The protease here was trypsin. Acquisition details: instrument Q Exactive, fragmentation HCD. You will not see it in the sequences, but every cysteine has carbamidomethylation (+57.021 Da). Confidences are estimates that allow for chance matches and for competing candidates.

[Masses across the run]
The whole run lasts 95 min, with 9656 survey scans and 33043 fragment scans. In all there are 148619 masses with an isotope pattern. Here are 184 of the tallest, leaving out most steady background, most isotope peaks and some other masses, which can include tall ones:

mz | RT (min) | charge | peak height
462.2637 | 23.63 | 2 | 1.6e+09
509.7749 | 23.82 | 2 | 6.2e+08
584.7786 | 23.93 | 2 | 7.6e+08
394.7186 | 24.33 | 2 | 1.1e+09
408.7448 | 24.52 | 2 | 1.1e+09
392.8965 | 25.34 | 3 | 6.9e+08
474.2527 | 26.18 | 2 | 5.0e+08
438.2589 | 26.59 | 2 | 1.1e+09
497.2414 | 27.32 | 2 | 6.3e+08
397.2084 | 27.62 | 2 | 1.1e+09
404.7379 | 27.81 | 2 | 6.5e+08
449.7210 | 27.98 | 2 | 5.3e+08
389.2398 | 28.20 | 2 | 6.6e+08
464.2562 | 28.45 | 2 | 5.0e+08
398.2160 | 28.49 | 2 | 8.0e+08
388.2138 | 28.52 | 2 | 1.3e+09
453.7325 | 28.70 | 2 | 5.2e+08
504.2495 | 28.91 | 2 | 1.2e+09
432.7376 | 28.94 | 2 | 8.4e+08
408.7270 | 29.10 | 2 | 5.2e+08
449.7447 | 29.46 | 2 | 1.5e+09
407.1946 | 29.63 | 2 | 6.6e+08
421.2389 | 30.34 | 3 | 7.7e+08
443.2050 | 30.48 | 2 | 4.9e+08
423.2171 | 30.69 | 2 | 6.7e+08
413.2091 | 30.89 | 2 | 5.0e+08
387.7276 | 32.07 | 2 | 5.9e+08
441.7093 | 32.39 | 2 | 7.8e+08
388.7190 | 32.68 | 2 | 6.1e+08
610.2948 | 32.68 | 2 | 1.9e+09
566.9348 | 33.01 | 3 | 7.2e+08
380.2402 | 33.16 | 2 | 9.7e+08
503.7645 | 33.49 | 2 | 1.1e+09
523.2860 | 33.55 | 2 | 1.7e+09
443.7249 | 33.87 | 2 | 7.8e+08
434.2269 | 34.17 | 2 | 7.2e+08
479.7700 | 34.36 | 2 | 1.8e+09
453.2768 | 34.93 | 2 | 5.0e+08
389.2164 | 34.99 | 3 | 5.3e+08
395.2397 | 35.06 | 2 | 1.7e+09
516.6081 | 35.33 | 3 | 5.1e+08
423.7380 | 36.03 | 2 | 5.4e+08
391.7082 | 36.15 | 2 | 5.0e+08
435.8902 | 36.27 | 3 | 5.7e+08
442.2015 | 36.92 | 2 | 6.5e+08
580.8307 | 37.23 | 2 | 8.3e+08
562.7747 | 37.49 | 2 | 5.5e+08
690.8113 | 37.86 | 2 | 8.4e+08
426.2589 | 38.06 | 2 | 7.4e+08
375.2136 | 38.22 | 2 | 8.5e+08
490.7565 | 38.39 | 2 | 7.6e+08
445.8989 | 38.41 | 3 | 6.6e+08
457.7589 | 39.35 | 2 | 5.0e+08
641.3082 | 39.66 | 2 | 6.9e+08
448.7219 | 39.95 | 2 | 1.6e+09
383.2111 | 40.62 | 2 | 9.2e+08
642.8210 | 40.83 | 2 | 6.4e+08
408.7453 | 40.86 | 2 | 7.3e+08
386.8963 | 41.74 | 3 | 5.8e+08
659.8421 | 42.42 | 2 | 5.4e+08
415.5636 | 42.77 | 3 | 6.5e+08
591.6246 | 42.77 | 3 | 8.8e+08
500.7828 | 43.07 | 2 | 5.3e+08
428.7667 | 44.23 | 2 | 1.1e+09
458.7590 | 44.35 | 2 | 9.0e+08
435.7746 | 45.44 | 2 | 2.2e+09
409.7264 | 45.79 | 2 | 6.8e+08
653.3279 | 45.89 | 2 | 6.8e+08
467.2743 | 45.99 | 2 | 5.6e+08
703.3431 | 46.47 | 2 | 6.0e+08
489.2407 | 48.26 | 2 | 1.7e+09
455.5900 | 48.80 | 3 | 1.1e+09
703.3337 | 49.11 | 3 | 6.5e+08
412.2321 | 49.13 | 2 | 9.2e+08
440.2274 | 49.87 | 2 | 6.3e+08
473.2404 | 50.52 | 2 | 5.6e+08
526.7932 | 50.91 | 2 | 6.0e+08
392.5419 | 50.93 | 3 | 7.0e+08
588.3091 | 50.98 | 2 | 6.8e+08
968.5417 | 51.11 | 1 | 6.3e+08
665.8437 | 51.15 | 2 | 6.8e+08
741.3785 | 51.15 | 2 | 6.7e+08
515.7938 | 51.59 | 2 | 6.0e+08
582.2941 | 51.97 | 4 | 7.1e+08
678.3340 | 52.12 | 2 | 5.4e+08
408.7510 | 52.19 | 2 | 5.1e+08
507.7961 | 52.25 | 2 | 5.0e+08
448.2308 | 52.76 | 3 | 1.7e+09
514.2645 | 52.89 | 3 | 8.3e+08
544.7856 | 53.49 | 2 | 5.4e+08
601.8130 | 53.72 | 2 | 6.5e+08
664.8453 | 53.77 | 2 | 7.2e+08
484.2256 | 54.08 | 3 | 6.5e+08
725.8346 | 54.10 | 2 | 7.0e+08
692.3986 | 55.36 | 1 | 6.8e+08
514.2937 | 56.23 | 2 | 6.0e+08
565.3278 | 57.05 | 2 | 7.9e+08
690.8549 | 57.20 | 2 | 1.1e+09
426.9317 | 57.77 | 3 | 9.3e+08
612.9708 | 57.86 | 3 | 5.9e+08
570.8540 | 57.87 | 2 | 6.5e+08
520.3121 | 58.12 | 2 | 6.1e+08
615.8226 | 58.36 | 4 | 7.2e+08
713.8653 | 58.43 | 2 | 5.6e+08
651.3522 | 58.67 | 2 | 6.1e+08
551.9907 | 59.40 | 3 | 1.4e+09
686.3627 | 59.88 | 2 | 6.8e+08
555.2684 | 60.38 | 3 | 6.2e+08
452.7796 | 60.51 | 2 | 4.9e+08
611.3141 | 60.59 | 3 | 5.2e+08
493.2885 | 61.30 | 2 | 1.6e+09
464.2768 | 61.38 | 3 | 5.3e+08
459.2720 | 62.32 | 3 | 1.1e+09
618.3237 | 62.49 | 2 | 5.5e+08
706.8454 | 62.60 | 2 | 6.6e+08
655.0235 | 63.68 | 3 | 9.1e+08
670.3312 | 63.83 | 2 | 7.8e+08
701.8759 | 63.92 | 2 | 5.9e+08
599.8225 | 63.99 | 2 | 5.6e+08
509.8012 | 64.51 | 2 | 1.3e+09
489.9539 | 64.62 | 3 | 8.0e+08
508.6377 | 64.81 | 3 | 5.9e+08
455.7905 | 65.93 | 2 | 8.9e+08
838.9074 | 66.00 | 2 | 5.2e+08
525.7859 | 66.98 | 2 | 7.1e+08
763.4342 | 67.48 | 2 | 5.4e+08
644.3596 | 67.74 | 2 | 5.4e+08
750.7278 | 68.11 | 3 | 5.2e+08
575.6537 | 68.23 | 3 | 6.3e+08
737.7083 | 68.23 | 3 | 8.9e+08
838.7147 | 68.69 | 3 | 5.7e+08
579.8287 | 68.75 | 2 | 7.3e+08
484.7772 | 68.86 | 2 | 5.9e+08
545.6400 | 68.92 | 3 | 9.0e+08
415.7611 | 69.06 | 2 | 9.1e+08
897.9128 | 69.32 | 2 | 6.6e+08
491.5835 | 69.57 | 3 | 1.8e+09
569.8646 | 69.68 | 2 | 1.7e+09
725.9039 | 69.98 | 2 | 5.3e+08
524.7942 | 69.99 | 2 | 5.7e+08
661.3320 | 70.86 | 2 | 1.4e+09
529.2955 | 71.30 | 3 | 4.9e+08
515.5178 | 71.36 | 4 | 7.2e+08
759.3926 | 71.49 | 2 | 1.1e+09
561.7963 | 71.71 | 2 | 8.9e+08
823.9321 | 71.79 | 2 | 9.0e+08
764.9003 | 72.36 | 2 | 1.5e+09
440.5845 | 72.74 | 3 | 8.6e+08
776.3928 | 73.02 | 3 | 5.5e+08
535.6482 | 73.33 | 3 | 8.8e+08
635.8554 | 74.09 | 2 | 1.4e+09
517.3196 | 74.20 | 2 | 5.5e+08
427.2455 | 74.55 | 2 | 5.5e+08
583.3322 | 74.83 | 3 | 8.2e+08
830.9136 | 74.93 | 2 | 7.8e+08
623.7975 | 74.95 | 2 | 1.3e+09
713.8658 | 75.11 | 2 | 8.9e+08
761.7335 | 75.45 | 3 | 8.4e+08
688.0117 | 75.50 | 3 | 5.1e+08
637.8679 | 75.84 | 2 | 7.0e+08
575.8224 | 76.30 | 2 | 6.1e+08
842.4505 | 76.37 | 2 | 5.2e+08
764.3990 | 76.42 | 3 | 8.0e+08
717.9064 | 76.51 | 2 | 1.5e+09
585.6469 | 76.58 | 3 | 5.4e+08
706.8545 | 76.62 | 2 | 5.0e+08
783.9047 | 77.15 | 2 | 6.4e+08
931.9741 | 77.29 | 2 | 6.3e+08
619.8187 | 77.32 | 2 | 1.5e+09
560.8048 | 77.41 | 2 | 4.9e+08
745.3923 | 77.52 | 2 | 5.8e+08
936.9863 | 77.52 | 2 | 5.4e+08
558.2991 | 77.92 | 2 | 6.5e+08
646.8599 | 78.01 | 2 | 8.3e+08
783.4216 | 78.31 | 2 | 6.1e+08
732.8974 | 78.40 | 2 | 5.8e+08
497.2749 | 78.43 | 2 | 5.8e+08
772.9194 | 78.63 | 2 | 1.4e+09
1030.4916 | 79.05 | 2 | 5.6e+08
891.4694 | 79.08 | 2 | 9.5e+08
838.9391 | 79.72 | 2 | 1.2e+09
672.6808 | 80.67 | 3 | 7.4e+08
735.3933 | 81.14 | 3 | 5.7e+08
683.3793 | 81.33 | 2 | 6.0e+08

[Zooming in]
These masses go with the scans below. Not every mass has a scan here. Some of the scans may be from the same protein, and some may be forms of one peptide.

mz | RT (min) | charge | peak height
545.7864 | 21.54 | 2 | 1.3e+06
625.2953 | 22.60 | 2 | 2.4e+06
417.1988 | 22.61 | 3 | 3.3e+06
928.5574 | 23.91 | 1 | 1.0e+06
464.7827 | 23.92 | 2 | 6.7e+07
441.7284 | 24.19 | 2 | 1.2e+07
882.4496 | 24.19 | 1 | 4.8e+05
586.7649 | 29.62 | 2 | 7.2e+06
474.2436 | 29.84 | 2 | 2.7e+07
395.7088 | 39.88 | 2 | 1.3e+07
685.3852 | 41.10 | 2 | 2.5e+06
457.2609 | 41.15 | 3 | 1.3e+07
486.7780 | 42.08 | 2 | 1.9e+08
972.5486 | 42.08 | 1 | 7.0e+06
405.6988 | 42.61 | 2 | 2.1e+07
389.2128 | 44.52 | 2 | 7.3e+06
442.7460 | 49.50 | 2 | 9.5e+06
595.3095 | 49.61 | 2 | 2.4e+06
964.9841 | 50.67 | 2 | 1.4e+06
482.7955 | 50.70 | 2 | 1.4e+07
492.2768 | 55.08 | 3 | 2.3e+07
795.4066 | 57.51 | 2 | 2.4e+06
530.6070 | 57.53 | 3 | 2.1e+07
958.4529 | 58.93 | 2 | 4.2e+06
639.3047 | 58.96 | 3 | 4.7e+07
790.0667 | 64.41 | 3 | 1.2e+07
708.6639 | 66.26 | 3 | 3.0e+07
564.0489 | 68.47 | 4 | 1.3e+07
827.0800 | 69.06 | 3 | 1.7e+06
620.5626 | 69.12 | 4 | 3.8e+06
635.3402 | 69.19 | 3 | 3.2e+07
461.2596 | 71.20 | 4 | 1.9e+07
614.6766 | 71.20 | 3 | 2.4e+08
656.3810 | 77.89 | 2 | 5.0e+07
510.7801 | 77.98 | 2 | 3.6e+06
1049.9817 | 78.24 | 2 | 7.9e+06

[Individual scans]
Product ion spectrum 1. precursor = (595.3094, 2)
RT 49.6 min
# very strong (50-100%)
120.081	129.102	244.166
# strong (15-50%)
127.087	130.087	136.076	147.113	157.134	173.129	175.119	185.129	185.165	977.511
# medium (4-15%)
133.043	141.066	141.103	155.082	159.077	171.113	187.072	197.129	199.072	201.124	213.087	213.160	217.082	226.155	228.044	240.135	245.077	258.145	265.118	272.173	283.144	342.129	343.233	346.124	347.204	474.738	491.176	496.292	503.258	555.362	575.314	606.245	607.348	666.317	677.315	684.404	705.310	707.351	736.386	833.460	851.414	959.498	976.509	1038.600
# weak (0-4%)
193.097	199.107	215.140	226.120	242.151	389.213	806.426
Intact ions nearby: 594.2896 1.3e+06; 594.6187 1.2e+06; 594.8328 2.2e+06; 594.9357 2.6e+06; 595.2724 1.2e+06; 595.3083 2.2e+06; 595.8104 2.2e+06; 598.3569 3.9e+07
Marked peaks:
147.11  y1
244.17  y2
343.23  y3
607.35  y5
736.39  y6
851.41  y7
474.74  y8++
185.13  b2
242.15  b3
129.10  y1-H2O
130.09  y1-NH3
226.16  y2-H2O
666.32  b7-H2O
157.13  a2
342.13  int PDE
346.12  int DET
606.25  int PDETY
705.31  int PDETYV
136.08  imm(Y)
Proposed peptide: ALGPDETYVPK
Confidence: 0.99

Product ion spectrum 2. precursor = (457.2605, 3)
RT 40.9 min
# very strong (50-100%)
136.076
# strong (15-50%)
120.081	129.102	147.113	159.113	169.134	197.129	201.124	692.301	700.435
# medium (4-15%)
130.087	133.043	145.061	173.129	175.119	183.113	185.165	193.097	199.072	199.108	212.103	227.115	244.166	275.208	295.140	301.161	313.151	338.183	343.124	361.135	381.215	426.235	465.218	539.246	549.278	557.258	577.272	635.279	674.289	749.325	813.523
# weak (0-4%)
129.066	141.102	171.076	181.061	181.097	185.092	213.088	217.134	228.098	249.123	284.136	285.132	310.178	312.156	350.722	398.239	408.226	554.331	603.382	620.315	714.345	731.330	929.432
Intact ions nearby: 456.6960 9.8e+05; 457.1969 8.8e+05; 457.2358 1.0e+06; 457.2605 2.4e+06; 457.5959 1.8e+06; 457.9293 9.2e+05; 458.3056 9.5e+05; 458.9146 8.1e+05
Marked peaks:
147.11  y1
275.21  y2
603.38  y5
700.44  y6
350.72  y6++
813.52  y7
145.06  b2
361.14  b4
557.26  b6
129.10  y1-H2O
130.09  y1-NH3
228.10  b3-H2O
343.12  b4-H2O
539.25  b6-H2O
Proposed peptide: SGTDPVIPNTLKK
Confidence: 0.99

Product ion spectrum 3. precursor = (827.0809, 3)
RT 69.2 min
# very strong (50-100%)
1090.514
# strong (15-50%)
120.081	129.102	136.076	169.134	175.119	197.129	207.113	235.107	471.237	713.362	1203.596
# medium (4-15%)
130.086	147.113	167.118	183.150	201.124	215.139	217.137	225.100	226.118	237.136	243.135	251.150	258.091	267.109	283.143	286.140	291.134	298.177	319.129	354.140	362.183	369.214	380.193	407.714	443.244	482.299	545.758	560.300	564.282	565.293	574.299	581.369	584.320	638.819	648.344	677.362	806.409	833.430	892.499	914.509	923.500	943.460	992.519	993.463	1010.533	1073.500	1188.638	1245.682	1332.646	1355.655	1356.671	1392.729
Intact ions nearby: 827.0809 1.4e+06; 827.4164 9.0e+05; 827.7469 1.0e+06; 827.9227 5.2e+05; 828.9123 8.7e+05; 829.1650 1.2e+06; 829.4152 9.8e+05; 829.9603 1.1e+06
Marked peaks:
175.12  y1
648.34  y5
833.43  y7
993.46  y8
1090.51  y9
545.76  y9++
1203.60  y10
1332.65  y11
235.11  b2
471.24  b4
584.32  b5
713.36  b6
923.50  b8
1010.53  b9
574.30  b10++
638.82  b11++
380.19  y6-NH3++
992.52  b9-H2O
565.29  b10-H2O++
207.11  a2
443.24  a4
201.12  int LS
215.14  int LE-CO
225.10  int SH
237.14  int VH
243.14  int LE
251.15  int HL
258.09  int PC
267.11  int HE
298.18  int PLS
354.14  int SHE
564.28  int PLSHE
677.36  int PLSHEL
120.08  imm(F)
Proposed peptide: SFVHLEPLSHELPCGQTQMIR
Confidence: 0.99

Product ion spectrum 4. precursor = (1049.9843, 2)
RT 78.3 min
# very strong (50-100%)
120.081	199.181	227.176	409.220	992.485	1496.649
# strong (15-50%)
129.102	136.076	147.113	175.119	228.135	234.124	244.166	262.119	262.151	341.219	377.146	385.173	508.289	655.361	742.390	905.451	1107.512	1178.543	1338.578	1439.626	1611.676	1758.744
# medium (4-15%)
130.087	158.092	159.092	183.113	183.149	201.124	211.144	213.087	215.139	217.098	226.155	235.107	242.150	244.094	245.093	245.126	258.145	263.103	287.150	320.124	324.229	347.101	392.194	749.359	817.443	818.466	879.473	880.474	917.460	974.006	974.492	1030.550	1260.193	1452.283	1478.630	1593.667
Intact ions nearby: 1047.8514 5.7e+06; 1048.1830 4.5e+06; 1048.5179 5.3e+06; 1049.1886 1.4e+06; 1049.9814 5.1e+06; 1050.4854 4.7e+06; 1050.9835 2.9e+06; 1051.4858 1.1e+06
Marked peaks:
175.12  y1
262.15  y2
409.22  y3
508.29  y4
655.36  y5
742.39  y6
905.45  y7
992.49  y8
1107.51  y9
1178.54  y10
1338.58  y11
1439.63  y12
1496.65  y13
1611.68  y14
1758.74  y15
227.18  b2
341.22  b3
158.09  y1-NH3
245.13  y2-NH3
392.19  y3-NH3
1478.63  y13-H2O
1593.67  y14-H2O
199.18  a2
217.10  int SF-H2O
228.14  int LN
234.12  int NF-CO
235.11  int SF
262.12  int NF
263.10  int FD
320.12  int FDG
347.10  int CAD
377.15  int NFD
120.08  imm(F)
136.08  imm(Y)
Proposed peptide: LLNFDGTCADSYSFVFSR
Confidence: 0.99

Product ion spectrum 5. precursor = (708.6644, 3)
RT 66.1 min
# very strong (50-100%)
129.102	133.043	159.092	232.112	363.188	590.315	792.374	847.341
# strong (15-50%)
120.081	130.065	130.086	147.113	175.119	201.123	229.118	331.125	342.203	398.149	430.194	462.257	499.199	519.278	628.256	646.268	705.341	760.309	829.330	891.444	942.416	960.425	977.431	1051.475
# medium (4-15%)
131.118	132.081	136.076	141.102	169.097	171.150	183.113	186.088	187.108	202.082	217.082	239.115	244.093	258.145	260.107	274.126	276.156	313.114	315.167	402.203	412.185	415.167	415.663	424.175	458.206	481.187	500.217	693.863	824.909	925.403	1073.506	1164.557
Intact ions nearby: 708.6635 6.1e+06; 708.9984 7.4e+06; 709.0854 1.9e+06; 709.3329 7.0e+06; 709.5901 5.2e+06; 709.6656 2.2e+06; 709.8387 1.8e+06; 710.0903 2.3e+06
Marked peaks:
147.11  y1
276.16  y2
363.19  y3
462.26  y4
519.28  y5
590.32  y6
705.34  y7
792.37  y8
891.44  y9
1051.48  y10
1164.56  y11
398.15  b3
499.20  b4
646.27  b5
760.31  b6
847.34  b7
424.18  b7++
960.43  b8
1073.51  b9
129.10  y1-H2O
130.09  y1-NH3
258.15  y2-H2O
481.19  b4-H2O
628.26  b5-H2O
829.33  b7-H2O
415.17  b7-H2O++
415.66  b7-NH3++
942.42  b8-H2O
169.10  int VS-H2O
183.11  int SL-H2O
187.11  int VS
201.12  int SL
202.08  int NS
217.08  int SE
232.11  int CV-CO
239.12  int HT
244.09  int DAG
260.11  int CV
315.17  int NSL
331.13  int SDAG
120.08  imm(F)
133.04  imm(C(cam))
Proposed peptide: MEHTFNSLLCVSDAGVSEK
Confidence: 0.99

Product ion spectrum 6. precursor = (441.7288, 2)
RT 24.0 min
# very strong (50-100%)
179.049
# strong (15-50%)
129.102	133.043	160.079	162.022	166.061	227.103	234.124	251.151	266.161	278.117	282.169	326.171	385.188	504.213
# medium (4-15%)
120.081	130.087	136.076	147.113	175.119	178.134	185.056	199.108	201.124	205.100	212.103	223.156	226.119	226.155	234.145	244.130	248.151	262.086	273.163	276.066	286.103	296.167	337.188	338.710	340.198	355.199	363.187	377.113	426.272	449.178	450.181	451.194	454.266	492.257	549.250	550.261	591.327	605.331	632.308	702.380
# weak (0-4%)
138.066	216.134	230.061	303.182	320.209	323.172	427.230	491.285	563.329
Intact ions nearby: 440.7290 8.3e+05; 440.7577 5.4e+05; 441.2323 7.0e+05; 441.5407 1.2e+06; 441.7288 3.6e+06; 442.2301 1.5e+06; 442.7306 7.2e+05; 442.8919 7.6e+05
Marked peaks:
179.05  y1
278.12  y2
504.21  y4
632.31  y5
385.19  y6++
251.15  b2
223.16  a2
326.17  int PEV
337.19  int KPE-H2O
355.20  int KPE
454.27  int KPEV
492.26  int HKPE
133.04  imm(C(cam))
Proposed peptide: IHKPEVC
Confidence: 0.98

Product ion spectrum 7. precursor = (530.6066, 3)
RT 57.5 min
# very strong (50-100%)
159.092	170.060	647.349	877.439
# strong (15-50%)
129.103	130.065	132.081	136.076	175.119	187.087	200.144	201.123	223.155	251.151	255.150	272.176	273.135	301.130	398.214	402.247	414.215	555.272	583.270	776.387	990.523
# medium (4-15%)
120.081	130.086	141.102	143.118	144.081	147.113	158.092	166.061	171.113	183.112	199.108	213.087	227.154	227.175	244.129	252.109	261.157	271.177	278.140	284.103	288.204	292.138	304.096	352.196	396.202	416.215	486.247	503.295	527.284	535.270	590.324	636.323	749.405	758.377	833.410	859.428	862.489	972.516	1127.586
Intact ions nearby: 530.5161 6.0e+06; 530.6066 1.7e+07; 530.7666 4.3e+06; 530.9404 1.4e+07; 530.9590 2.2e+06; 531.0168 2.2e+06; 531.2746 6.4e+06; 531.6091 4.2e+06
Marked peaks:
175.12  y1
288.20  y2
402.25  y3
503.30  y4
590.32  y5
647.35  y6
776.39  y7
877.44  y8
990.52  y9
1127.59  y10
158.09  y1-NH3
271.18  y2-NH3
758.38  y7-H2O
859.43  y8-H2O
972.52  y9-H2O
272.18  a2
352.20  int HLT
414.22  int IYH
416.22  int STNL
136.08  imm(Y)
159.09  imm(W)
Proposed peptide: WIYHLTEGSTNLR
Confidence: 0.99

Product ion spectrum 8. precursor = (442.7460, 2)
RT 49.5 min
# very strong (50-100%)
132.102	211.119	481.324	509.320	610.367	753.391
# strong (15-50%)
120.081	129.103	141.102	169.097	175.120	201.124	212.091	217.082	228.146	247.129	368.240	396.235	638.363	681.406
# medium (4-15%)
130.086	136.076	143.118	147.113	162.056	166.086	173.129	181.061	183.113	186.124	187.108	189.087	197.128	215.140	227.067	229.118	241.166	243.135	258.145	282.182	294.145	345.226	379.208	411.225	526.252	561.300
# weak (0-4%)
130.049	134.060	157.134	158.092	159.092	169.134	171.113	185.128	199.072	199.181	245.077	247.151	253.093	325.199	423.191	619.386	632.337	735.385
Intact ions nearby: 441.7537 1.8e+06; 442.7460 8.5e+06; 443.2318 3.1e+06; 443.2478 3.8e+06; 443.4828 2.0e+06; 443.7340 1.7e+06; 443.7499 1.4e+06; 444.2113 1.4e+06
Marked peaks:
132.10  y1
247.13  y2
228.15  b2
325.20  b3
396.24  b4
509.32  b5
638.36  b6
753.39  b7
229.12  y2-H2O
211.12  b2-NH3
379.21  b4-NH3
735.39  b7-H2O
368.24  a4
481.32  a5
610.37  a6
141.10  int PA-CO
157.13  int AL-CO
169.10  int PA
185.13  int AL
215.14  int LE-CO
217.08  int ED-CO
227.07  int ED-H2O
243.14  int LE
245.08  int ED
282.18  int PAL
411.23  int PALE
526.25  int PALED
Proposed peptide: ARPALEDL
Confidence: 0.99

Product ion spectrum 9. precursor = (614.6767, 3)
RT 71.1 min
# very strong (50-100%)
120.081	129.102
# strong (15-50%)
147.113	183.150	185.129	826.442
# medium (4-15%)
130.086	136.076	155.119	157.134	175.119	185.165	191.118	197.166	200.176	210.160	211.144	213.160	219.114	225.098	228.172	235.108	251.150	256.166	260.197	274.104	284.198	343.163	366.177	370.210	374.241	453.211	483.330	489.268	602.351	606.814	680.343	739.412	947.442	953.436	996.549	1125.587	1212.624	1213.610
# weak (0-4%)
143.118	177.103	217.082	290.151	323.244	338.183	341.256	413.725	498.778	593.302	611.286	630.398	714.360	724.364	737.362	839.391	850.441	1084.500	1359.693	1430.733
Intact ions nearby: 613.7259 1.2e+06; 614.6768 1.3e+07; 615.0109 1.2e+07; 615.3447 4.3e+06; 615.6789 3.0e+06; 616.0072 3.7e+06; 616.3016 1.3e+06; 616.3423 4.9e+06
Marked peaks:
147.11  y1
260.20  y2
374.24  y3
489.27  y4
602.35  y5
739.41  y6
370.21  y6++
826.44  y7
413.73  y7++
996.55  y9
498.78  y9++
1125.59  y10
1212.62  y11
606.81  y11++
1359.69  y12
1430.73  y13
228.17  b2
341.26  b3
483.33  b5
630.40  b6
129.10  y1-H2O
130.09  y1-NH3
210.16  b2-H2O
211.14  b2-NH3
323.24  b3-H2O
200.18  a2
157.13  int LA-CO
185.13  int LA
185.17  int VL-CO
191.12  int AF-CO
213.16  int VL
217.08  int SE
219.11  int AF
225.10  int SH
235.11  int FS
251.15  int HL
256.17  int LAA
274.10  int SEG
284.20  int VLA
290.15  int AAF
338.18  int LSH
343.16  int LDN
366.18  int HLD
453.21  int SHLD
120.08  imm(F)
Proposed peptide: KVLAAFSEGLSHLDNLK
Confidence: 0.99

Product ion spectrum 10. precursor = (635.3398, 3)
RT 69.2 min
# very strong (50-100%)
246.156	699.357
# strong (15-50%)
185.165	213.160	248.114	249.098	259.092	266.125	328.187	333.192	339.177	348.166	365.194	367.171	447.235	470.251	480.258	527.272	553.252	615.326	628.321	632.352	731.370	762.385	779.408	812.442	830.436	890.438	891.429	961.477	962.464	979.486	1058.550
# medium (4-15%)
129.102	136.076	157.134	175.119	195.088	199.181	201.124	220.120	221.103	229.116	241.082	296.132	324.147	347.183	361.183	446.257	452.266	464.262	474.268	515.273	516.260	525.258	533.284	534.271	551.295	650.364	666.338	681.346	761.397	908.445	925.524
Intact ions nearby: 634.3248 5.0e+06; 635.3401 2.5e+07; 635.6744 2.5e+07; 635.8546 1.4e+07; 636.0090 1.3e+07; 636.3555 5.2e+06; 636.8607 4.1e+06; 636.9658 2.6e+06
Marked peaks:
333.19  y2
470.25  y3
527.27  y4
628.32  y5
699.36  y6
812.44  y7
925.52  y8
266.13  b2
365.19  b3
464.26  b4
551.30  b5
650.36  b6
779.41  b7
908.45  b8
979.49  b9
129.10  y1-H2O
681.35  y6-H2O
248.11  b2-H2O
249.10  b2-NH3
347.18  b3-H2O
348.17  b3-NH3
447.24  b4-NH3
533.28  b5-H2O
534.27  b5-NH3
632.35  b6-H2O
761.40  b7-H2O
762.39  b7-NH3
890.44  b8-H2O
891.43  b8-NH3
961.48  b9-H2O
962.46  b9-NH3
195.09  int GH
241.08  int EE-H2O
259.09  int EE
324.15  int HW
367.17  int ATGH
Proposed peptide: QHVVSVEEALLATGHWK
Confidence: 0.99
Further peaks fit a co-eluting peptide: IVDLVQELDAR, 2+, precursor 635.85. Ions: y1 175.12, b2 213.16, y2 246.16, b3 328.19, y3 361.18, y4 474.27, y6 731.37, y7 830.44, y9 1058.55

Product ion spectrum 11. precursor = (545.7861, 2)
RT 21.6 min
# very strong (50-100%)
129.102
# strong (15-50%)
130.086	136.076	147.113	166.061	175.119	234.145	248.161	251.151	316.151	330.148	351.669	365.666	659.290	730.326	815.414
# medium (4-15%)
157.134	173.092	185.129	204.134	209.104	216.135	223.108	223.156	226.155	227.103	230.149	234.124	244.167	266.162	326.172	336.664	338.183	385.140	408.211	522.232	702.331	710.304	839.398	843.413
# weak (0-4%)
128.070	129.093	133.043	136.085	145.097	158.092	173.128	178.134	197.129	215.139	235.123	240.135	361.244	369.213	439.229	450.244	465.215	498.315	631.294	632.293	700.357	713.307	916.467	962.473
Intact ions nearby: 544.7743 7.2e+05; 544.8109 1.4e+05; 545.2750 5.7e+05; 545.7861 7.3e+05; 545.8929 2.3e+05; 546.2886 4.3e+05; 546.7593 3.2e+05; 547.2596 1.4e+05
Marked peaks:
147.11  y1
248.16  y2
361.24  y3
522.23  b4
659.29  b5
330.15  b5++
730.33  b6
365.67  b6++
843.41  b7
129.10  y1-H2O
130.09  y1-NH3
230.15  y2-H2O
713.31  b6-NH3
223.11  a2
631.29  a5
702.33  a6
815.41  a7
136.08  imm(Y)
Proposed peptide: SYRDHAITK
Confidence: 0.95

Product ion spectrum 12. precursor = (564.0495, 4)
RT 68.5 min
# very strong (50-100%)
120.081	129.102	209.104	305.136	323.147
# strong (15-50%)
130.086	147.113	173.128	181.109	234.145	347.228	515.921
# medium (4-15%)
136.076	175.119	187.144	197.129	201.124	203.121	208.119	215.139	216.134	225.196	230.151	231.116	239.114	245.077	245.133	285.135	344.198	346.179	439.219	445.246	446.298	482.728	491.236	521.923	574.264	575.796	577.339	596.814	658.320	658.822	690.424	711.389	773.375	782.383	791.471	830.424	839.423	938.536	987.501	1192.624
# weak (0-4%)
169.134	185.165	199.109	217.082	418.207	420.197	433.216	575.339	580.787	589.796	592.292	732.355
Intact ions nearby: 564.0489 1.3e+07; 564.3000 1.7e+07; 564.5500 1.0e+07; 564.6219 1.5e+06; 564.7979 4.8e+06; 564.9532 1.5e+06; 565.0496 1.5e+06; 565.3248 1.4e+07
Marked peaks:
147.11  y1
234.15  y2
347.23  y3
446.30  y4
577.34  y5
690.42  y6
791.47  y7
938.54  y8
209.10  b2
323.15  b3
420.20  b4
491.24  b5
418.21  b8++
482.73  b9++
589.80  b11++
658.32  b12++
439.22  b12+++
782.38  b14++
521.92  b14+++
129.10  y1-H2O
130.09  y1-NH3
216.13  y2-H2O
215.14  y4-NH3++
305.14  b3-H2O
580.79  b11-H2O++
773.38  b14-H2O++
181.11  a2
173.13  int LS-CO
201.12  int LS
203.12  int MV-CO
217.08  int DE-CO
230.15  int TK
231.12  int MV
239.11  int TH
245.08  int DE
245.13  int IM
285.14  int HF
344.20  int IMV
346.18  int TIM
445.25  int TIMV
120.08  imm(F)
658.82  b12++ 13C
Proposed peptide: HANPATKDEITHFTIMVLSK
Confidence: 0.99

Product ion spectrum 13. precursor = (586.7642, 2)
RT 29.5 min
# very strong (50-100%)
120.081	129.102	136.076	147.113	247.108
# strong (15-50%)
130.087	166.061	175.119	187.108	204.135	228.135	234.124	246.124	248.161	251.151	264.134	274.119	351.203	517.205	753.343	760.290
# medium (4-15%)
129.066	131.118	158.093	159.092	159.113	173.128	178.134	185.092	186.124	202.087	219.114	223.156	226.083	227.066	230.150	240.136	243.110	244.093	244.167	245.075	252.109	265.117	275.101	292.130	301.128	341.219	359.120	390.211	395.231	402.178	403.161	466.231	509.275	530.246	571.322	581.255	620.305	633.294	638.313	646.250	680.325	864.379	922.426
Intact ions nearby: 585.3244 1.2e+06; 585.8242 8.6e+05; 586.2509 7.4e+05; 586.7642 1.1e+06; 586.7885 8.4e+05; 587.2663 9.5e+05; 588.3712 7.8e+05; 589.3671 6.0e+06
Marked peaks:
147.11  y1
248.16  y2
395.23  y3
509.28  y4
638.31  y5
753.34  y6
292.13  b2
129.10  y1-H2O
130.09  y1-NH3
230.15  y2-H2O
620.31  y5-H2O
864.38  y7-NH3
274.12  b2-H2O
275.10  b2-NH3
402.18  b3-H2O
403.16  b3-NH3
517.21  b4-H2O
646.25  b5-H2O
760.29  b6-H2O
264.13  a2
359.12  int DEN
120.08  imm(F)
136.08  imm(Y)
Proposed peptide: QYQDENFTK
Confidence: 0.99
Further peaks fit a co-eluting peptide: LHNQVDDFGK, 2+, precursor 586.79. Ions: y2 204.14, b2 251.15, y3 351.20, y4 466.23, y5 581.26, y6 680.33, y8 922.43

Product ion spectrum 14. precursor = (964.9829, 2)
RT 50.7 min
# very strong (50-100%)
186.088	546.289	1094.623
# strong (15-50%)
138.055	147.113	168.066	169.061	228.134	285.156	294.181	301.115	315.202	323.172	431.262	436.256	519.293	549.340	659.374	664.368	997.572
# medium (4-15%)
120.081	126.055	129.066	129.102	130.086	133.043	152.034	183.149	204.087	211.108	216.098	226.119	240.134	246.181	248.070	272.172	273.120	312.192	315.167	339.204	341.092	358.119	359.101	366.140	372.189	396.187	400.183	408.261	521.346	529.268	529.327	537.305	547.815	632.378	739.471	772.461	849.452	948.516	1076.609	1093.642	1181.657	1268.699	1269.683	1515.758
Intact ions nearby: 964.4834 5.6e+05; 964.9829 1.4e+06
Marked peaks:
147.11  y1
246.18  y2
431.26  y4
546.29  y5
659.37  y6
772.46  y7
997.57  y9
1094.62  y10
547.82  y10++
1181.66  y11
1268.70  y12
1515.76  y14
186.09  b2
285.16  b3
129.10  y1-H2O
130.09  y1-NH3
529.27  y5-NH3
169.06  b2-NH3
396.19  b4-NH3
216.10  int QS
226.12  int PQ
228.13  int QV
248.07  int SC
301.12  int N[Deamidated]GQ
315.17  int VQS
323.17  int PPQ
339.20  int PQL
400.18  int N[Deamidated]GQV
436.26  int PPQL
549.34  int PPQLL
664.37  int PPQLLN[Deamidated]
133.04  imm(C(cam))
Proposed peptide: GQVQSCSSPPQLLN[Deamidated]GQVK isolated at M+1
Confidence: 0.70
Alternative assignments: something else 0.30

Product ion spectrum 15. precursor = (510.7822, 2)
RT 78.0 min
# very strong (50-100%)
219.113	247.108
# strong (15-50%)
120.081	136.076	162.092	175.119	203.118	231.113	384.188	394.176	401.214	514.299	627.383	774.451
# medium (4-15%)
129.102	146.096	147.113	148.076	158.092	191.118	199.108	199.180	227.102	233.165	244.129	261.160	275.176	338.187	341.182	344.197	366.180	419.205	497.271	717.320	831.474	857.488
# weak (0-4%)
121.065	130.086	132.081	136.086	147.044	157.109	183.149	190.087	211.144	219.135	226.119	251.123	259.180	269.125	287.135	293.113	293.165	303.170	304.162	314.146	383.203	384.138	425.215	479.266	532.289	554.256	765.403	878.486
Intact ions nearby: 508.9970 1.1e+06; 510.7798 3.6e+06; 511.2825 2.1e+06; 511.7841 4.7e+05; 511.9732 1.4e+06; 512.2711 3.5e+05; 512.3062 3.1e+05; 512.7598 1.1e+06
Marked peaks:
175.12  y1
304.16  y2
401.21  y3
514.30  y4
627.38  y5
774.45  y6
831.47  y7
190.09  b1
247.11  b2
394.18  b3
157.11  y1-H2O
158.09  y1-NH3
287.14  y2-NH3
383.20  y3-H2O
384.19  y3-NH3
497.27  y4-NH3
162.09  a1
219.11  a2
366.18  a3
183.15  int LP-CO
199.11  int PE-CO
211.14  int LP
227.10  int PE
233.17  int FL-CO
261.16  int FL
120.08  imm(F)
136.08  imm(Y)
Proposed peptide: [Delta:H(2)C(2)]-YGFLLPER
Confidence: 0.90

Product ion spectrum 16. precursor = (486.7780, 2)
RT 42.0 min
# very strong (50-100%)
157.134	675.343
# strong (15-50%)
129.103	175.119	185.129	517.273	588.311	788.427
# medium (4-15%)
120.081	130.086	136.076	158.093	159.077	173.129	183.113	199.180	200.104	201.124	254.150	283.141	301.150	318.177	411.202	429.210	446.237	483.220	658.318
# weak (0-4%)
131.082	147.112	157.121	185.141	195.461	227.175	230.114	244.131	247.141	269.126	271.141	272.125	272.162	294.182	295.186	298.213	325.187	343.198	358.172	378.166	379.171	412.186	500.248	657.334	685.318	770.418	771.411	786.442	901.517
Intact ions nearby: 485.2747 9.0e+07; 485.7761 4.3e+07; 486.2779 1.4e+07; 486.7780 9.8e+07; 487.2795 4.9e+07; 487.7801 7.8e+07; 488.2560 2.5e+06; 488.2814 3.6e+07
Marked peaks:
175.12  y1
318.18  y2
446.24  y3
517.27  y4
588.31  y5
675.34  y6
788.43  y7
901.52  y8
185.13  b2
298.21  b3
158.09  y1-NH3
301.15  y2-NH3
429.21  y3-NH3
500.25  y4-NH3
657.33  y6-H2O
658.32  y6-NH3
770.42  y7-H2O
157.13  a2
131.08  int SA-CO
159.08  int SA
173.13  int IS-CO
183.11  int IS-H2O
199.18  int LI-CO
200.10  int AQ
201.12  int IS
227.18  int LI
230.11  int SAA
244.13  int QE[Methyl]-CO
254.15  int ISA-H2O
271.14  int AAQ
272.13  int QE[Methyl]
272.16  int ISA
343.20  int ISAA
358.17  int SAAQ
Proposed peptide: ALISAAQE[Methyl]R
Confidence: 0.90

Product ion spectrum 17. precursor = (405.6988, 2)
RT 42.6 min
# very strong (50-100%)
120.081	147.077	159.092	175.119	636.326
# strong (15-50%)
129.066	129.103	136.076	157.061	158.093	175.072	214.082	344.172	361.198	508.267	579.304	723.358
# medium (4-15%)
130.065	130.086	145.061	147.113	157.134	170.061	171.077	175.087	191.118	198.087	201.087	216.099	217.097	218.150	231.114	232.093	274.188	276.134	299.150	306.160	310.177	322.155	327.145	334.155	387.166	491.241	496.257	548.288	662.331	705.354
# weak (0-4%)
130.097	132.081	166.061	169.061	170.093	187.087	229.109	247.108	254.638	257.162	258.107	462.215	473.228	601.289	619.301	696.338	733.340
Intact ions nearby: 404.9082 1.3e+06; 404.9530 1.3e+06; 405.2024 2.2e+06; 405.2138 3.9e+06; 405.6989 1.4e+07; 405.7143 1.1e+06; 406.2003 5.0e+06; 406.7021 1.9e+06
Marked peaks:
175.12  y1
361.20  y2
508.27  y3
579.30  y4
636.33  y5
723.36  y6
175.07  b2
232.09  b3
158.09  y1-NH3
344.17  y2-NH3
491.24  y3-NH3
619.30  y5-NH3
705.35  y6-H2O
157.06  b2-H2O
214.08  b3-H2O
147.08  a2
129.07  int GA
145.06  int SG
198.09  int SGA-H2O
216.10  int SGA
276.13  int GAF
306.16  int FW-CO
334.16  int FW
462.22  int GAFW
120.08  imm(F)
159.09  imm(W)
Proposed peptide: SSGAFWR
Confidence: 0.99

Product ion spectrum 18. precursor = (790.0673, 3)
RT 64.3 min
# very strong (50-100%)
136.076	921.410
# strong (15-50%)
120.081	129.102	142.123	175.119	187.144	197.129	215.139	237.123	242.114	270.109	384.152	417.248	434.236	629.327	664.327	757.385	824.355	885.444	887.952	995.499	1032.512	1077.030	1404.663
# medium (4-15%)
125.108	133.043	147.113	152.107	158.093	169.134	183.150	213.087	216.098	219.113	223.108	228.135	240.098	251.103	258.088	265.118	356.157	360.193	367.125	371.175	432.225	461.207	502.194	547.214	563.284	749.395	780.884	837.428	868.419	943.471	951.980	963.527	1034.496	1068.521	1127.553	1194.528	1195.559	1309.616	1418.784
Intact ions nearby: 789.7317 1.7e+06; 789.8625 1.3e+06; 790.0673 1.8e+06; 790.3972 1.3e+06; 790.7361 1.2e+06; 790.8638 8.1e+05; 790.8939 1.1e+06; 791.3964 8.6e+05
Marked peaks:
175.12  y1
434.24  y4
563.28  y5
664.33  y6
824.36  y7
921.41  y8
461.21  y8++
1034.50  y9
1194.53  y10
1404.66  y12
780.88  y13++
837.43  y14++
887.95  y15++
951.98  y16++
995.50  y17++
1077.03  y18++
1127.55  y19++
215.14  b2
963.53  b8
158.09  y1-NH3
943.47  y16-NH3++
1068.52  y18-NH3++
197.13  b2-H2O
360.19  b3-H2O
187.14  a2
216.10  int SQ
223.11  int YS-CO
237.12  int TY-CO
251.10  int YS
265.12  int TY
371.18  int PIC
133.04  imm(C(cam))
136.08  imm(Y)
Proposed peptide: LTYSQTLRPICLPCTEGTTR isolated at M+1
Confidence: 0.99

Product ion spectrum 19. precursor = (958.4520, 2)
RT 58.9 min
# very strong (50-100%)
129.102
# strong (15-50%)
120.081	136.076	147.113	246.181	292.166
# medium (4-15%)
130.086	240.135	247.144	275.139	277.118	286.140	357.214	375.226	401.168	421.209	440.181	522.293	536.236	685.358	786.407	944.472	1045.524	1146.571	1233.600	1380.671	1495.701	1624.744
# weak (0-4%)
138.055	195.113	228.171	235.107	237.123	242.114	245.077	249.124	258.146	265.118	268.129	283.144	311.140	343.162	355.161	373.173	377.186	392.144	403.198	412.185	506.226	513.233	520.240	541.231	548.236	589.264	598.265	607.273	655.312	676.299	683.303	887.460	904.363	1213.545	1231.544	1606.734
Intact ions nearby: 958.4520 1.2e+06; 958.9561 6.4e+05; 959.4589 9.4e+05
Marked peaks:
147.11  y1
246.18  y2
375.23  y3
522.29  y4
685.36  y5
786.41  y6
887.46  y7
944.47  y8
1045.52  y9
1146.57  y10
1233.60  y11
1380.67  y12
1495.70  y13
1624.74  y14
292.17  b2
421.21  b3
536.24  b4
683.30  b5
1231.54  b11
129.10  y1-H2O
130.09  y1-NH3
228.17  y2-H2O
357.21  y3-H2O
1606.73  y14-H2O
275.14  b2-NH3
403.20  b3-H2O
506.23  b9-H2O++
1213.55  b11-H2O
607.27  b11-H2O++
655.31  a5
235.11  int FS
237.12  int TY-CO
240.14  int KE-H2O
245.08  int ED
249.12  int FE-CO
258.15  int KE
265.12  int TY
277.12  int FE
283.14  int YF-CO
311.14  int YF
355.16  int KED-H2O
373.17  int KED
392.14  int EDF
412.19  int TYF
440.18  int YFE
513.23  int TTYF
520.24  int KEDF
541.23  int TYFE
120.08  imm(F)
136.08  imm(Y)
Proposed peptide: YKEDFSTTGTTYFEVK
Confidence: 0.99

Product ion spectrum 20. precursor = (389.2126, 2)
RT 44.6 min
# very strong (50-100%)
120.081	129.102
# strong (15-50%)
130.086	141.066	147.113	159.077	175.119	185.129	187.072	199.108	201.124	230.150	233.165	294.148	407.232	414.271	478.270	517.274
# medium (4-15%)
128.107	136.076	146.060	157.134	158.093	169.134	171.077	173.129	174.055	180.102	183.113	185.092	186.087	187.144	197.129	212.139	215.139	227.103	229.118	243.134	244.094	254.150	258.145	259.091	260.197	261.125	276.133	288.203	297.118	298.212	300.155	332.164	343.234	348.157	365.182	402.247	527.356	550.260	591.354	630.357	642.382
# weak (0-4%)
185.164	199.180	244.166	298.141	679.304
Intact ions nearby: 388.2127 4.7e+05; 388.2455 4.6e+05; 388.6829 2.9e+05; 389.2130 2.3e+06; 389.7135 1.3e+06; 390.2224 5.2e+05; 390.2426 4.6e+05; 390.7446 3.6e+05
Marked peaks:
147.11  y1
294.15  y2
407.23  y3
478.27  y4
591.35  y5
187.07  b2
300.16  b3
129.10  y1-H2O
130.09  y1-NH3
230.15  y2-CH4SO
343.23  y3-CH4SO
414.27  y4-CH4SO
527.36  y5-CH4SO
642.38  y6-CH4SO
159.08  a2
298.21  int IAL
332.16  int ALM[Oxidation]
Proposed peptide: ADIALM[Oxidation]K
Confidence: 0.99

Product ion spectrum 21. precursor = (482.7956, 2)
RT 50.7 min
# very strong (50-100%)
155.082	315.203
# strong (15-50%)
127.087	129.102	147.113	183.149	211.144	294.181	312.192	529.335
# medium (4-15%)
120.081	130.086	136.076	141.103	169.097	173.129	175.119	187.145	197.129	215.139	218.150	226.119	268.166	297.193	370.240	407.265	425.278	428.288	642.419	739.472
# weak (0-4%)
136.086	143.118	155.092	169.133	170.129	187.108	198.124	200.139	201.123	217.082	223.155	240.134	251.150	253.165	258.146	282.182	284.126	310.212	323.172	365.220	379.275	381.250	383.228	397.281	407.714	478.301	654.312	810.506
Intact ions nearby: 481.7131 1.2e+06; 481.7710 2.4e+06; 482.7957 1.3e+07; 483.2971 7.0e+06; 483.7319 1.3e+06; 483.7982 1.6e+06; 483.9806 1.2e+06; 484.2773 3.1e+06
Marked peaks:
147.11  y1
294.18  y2
365.22  y3
529.34  b5
129.10  y1-H2O
130.09  y1-NH3
198.12  b2-H2O
120.08  imm(F)
Proposed peptide: KSSLIAAFK
Confidence: 0.65
Alternative assignments: something else 0.35

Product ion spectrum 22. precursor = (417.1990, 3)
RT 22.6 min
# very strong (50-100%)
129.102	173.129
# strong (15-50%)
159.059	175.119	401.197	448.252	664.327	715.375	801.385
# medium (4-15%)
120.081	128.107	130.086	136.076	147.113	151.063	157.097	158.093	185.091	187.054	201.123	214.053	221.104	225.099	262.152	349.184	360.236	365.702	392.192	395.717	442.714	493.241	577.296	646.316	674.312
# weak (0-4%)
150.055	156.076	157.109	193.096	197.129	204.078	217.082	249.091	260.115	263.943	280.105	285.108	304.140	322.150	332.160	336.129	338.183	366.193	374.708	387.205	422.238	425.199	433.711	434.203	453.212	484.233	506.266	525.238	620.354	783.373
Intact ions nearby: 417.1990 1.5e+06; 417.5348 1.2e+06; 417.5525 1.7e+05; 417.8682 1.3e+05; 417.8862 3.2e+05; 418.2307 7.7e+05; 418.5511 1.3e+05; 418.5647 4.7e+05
Marked peaks:
175.12  y1
262.15  y2
349.18  y3
448.25  y4
577.30  y5
664.33  y6
801.39  y7
401.20  y7++
525.24  y9++
201.12  b2
157.11  y1-H2O
158.09  y1-NH3
332.16  y3-NH3
646.32  y6-H2O
783.37  y7-H2O
392.19  y7-H2O++
493.24  y9-CH4SO++
173.13  a2
217.08  int SE
225.10  int HS
249.09  int TM[Oxidation]
453.21  int HSEV
Proposed peptide: SLTM[Oxidation]HSEVSSR
Confidence: 0.99

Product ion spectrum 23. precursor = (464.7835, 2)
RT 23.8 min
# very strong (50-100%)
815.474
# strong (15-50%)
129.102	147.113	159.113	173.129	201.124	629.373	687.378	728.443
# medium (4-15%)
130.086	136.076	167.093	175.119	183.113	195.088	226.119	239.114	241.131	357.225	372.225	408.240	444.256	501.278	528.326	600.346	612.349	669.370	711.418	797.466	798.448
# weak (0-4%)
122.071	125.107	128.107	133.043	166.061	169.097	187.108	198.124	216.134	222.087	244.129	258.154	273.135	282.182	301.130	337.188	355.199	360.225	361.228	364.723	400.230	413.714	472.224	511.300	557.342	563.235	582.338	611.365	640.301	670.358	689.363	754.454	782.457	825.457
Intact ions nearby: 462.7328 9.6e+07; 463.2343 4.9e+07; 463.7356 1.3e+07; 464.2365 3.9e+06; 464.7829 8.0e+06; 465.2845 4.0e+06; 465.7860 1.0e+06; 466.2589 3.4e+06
Marked peaks:
147.11  y1
372.23  y3
528.33  y4
629.37  y5
728.44  y6
364.72  y6++
815.47  y7
408.24  y7++
201.12  b2
557.34  b5
782.46  b7
129.10  y1-H2O
130.09  y1-NH3
355.20  y3-NH3
511.30  y4-NH3
611.37  y5-H2O
612.35  y5-NH3
711.42  y6-NH3
797.47  y7-H2O
798.45  y7-NH3
183.11  b2-H2O
282.18  b3-H2O
173.13  a2
754.45  a7
159.11  int SV-CO
169.10  int SV-H2O
187.11  int SV
198.12  int PQ-CO
226.12  int PQ
258.15  int TR
357.23  int VTR
444.26  int SVTR
Proposed peptide: ISVTRPQK
Confidence: 0.99

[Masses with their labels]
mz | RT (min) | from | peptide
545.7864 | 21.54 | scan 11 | SYRDHAITK
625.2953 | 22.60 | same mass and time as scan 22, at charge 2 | SLTM[Oxidation]HSEVSSR
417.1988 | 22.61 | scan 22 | SLTM[Oxidation]HSEVSSR
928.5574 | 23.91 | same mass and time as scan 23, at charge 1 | ISVTRPQK
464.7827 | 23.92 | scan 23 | ISVTRPQK
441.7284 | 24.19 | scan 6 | IHKPEVC
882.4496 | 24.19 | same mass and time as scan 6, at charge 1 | IHKPEVC
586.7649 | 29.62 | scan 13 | QYQDENFTK
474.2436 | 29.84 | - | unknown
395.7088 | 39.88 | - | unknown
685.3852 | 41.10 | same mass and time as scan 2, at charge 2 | SGTDPVIPNTLKK
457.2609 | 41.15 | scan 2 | SGTDPVIPNTLKK
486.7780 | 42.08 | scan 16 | ALISAAQE[Methyl]R
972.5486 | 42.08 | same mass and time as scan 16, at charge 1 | ALISAAQE[Methyl]R
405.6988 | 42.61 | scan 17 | SSGAFWR
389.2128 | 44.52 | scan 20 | ADIALM[Oxidation]K
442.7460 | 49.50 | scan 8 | ARPALEDL
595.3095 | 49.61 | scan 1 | ALGPDETYVPK
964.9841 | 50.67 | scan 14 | GQVQSCSSPPQLLN[Deamidated]GQVK isolated at M+1 (uncertain)
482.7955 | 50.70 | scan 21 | KSSLIAAFK (uncertain)
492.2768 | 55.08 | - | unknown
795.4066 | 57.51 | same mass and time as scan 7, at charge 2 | WIYHLTEGSTNLR
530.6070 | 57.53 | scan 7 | WIYHLTEGSTNLR
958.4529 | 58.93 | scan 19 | YKEDFSTTGTTYFEVK
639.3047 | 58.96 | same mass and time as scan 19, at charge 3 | YKEDFSTTGTTYFEVK
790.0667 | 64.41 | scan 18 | LTYSQTLRPICLPCTEGTTR isolated at M+1
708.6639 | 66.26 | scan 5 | MEHTFNSLLCVSDAGVSEK
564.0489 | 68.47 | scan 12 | HANPATKDEITHFTIMVLSK
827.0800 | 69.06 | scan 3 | SFVHLEPLSHELPCGQTQMIR
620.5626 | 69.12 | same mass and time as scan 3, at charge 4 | SFVHLEPLSHELPCGQTQMIR
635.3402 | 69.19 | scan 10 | QHVVSVEEALLATGHWK
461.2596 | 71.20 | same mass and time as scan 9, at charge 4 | KVLAAFSEGLSHLDNLK
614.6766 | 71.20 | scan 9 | KVLAAFSEGLSHLDNLK
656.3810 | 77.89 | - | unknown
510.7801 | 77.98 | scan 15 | [Delta:H(2)C(2)]-YGFLLPER
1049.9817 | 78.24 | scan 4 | LLNFDGTCADSYSFVFSR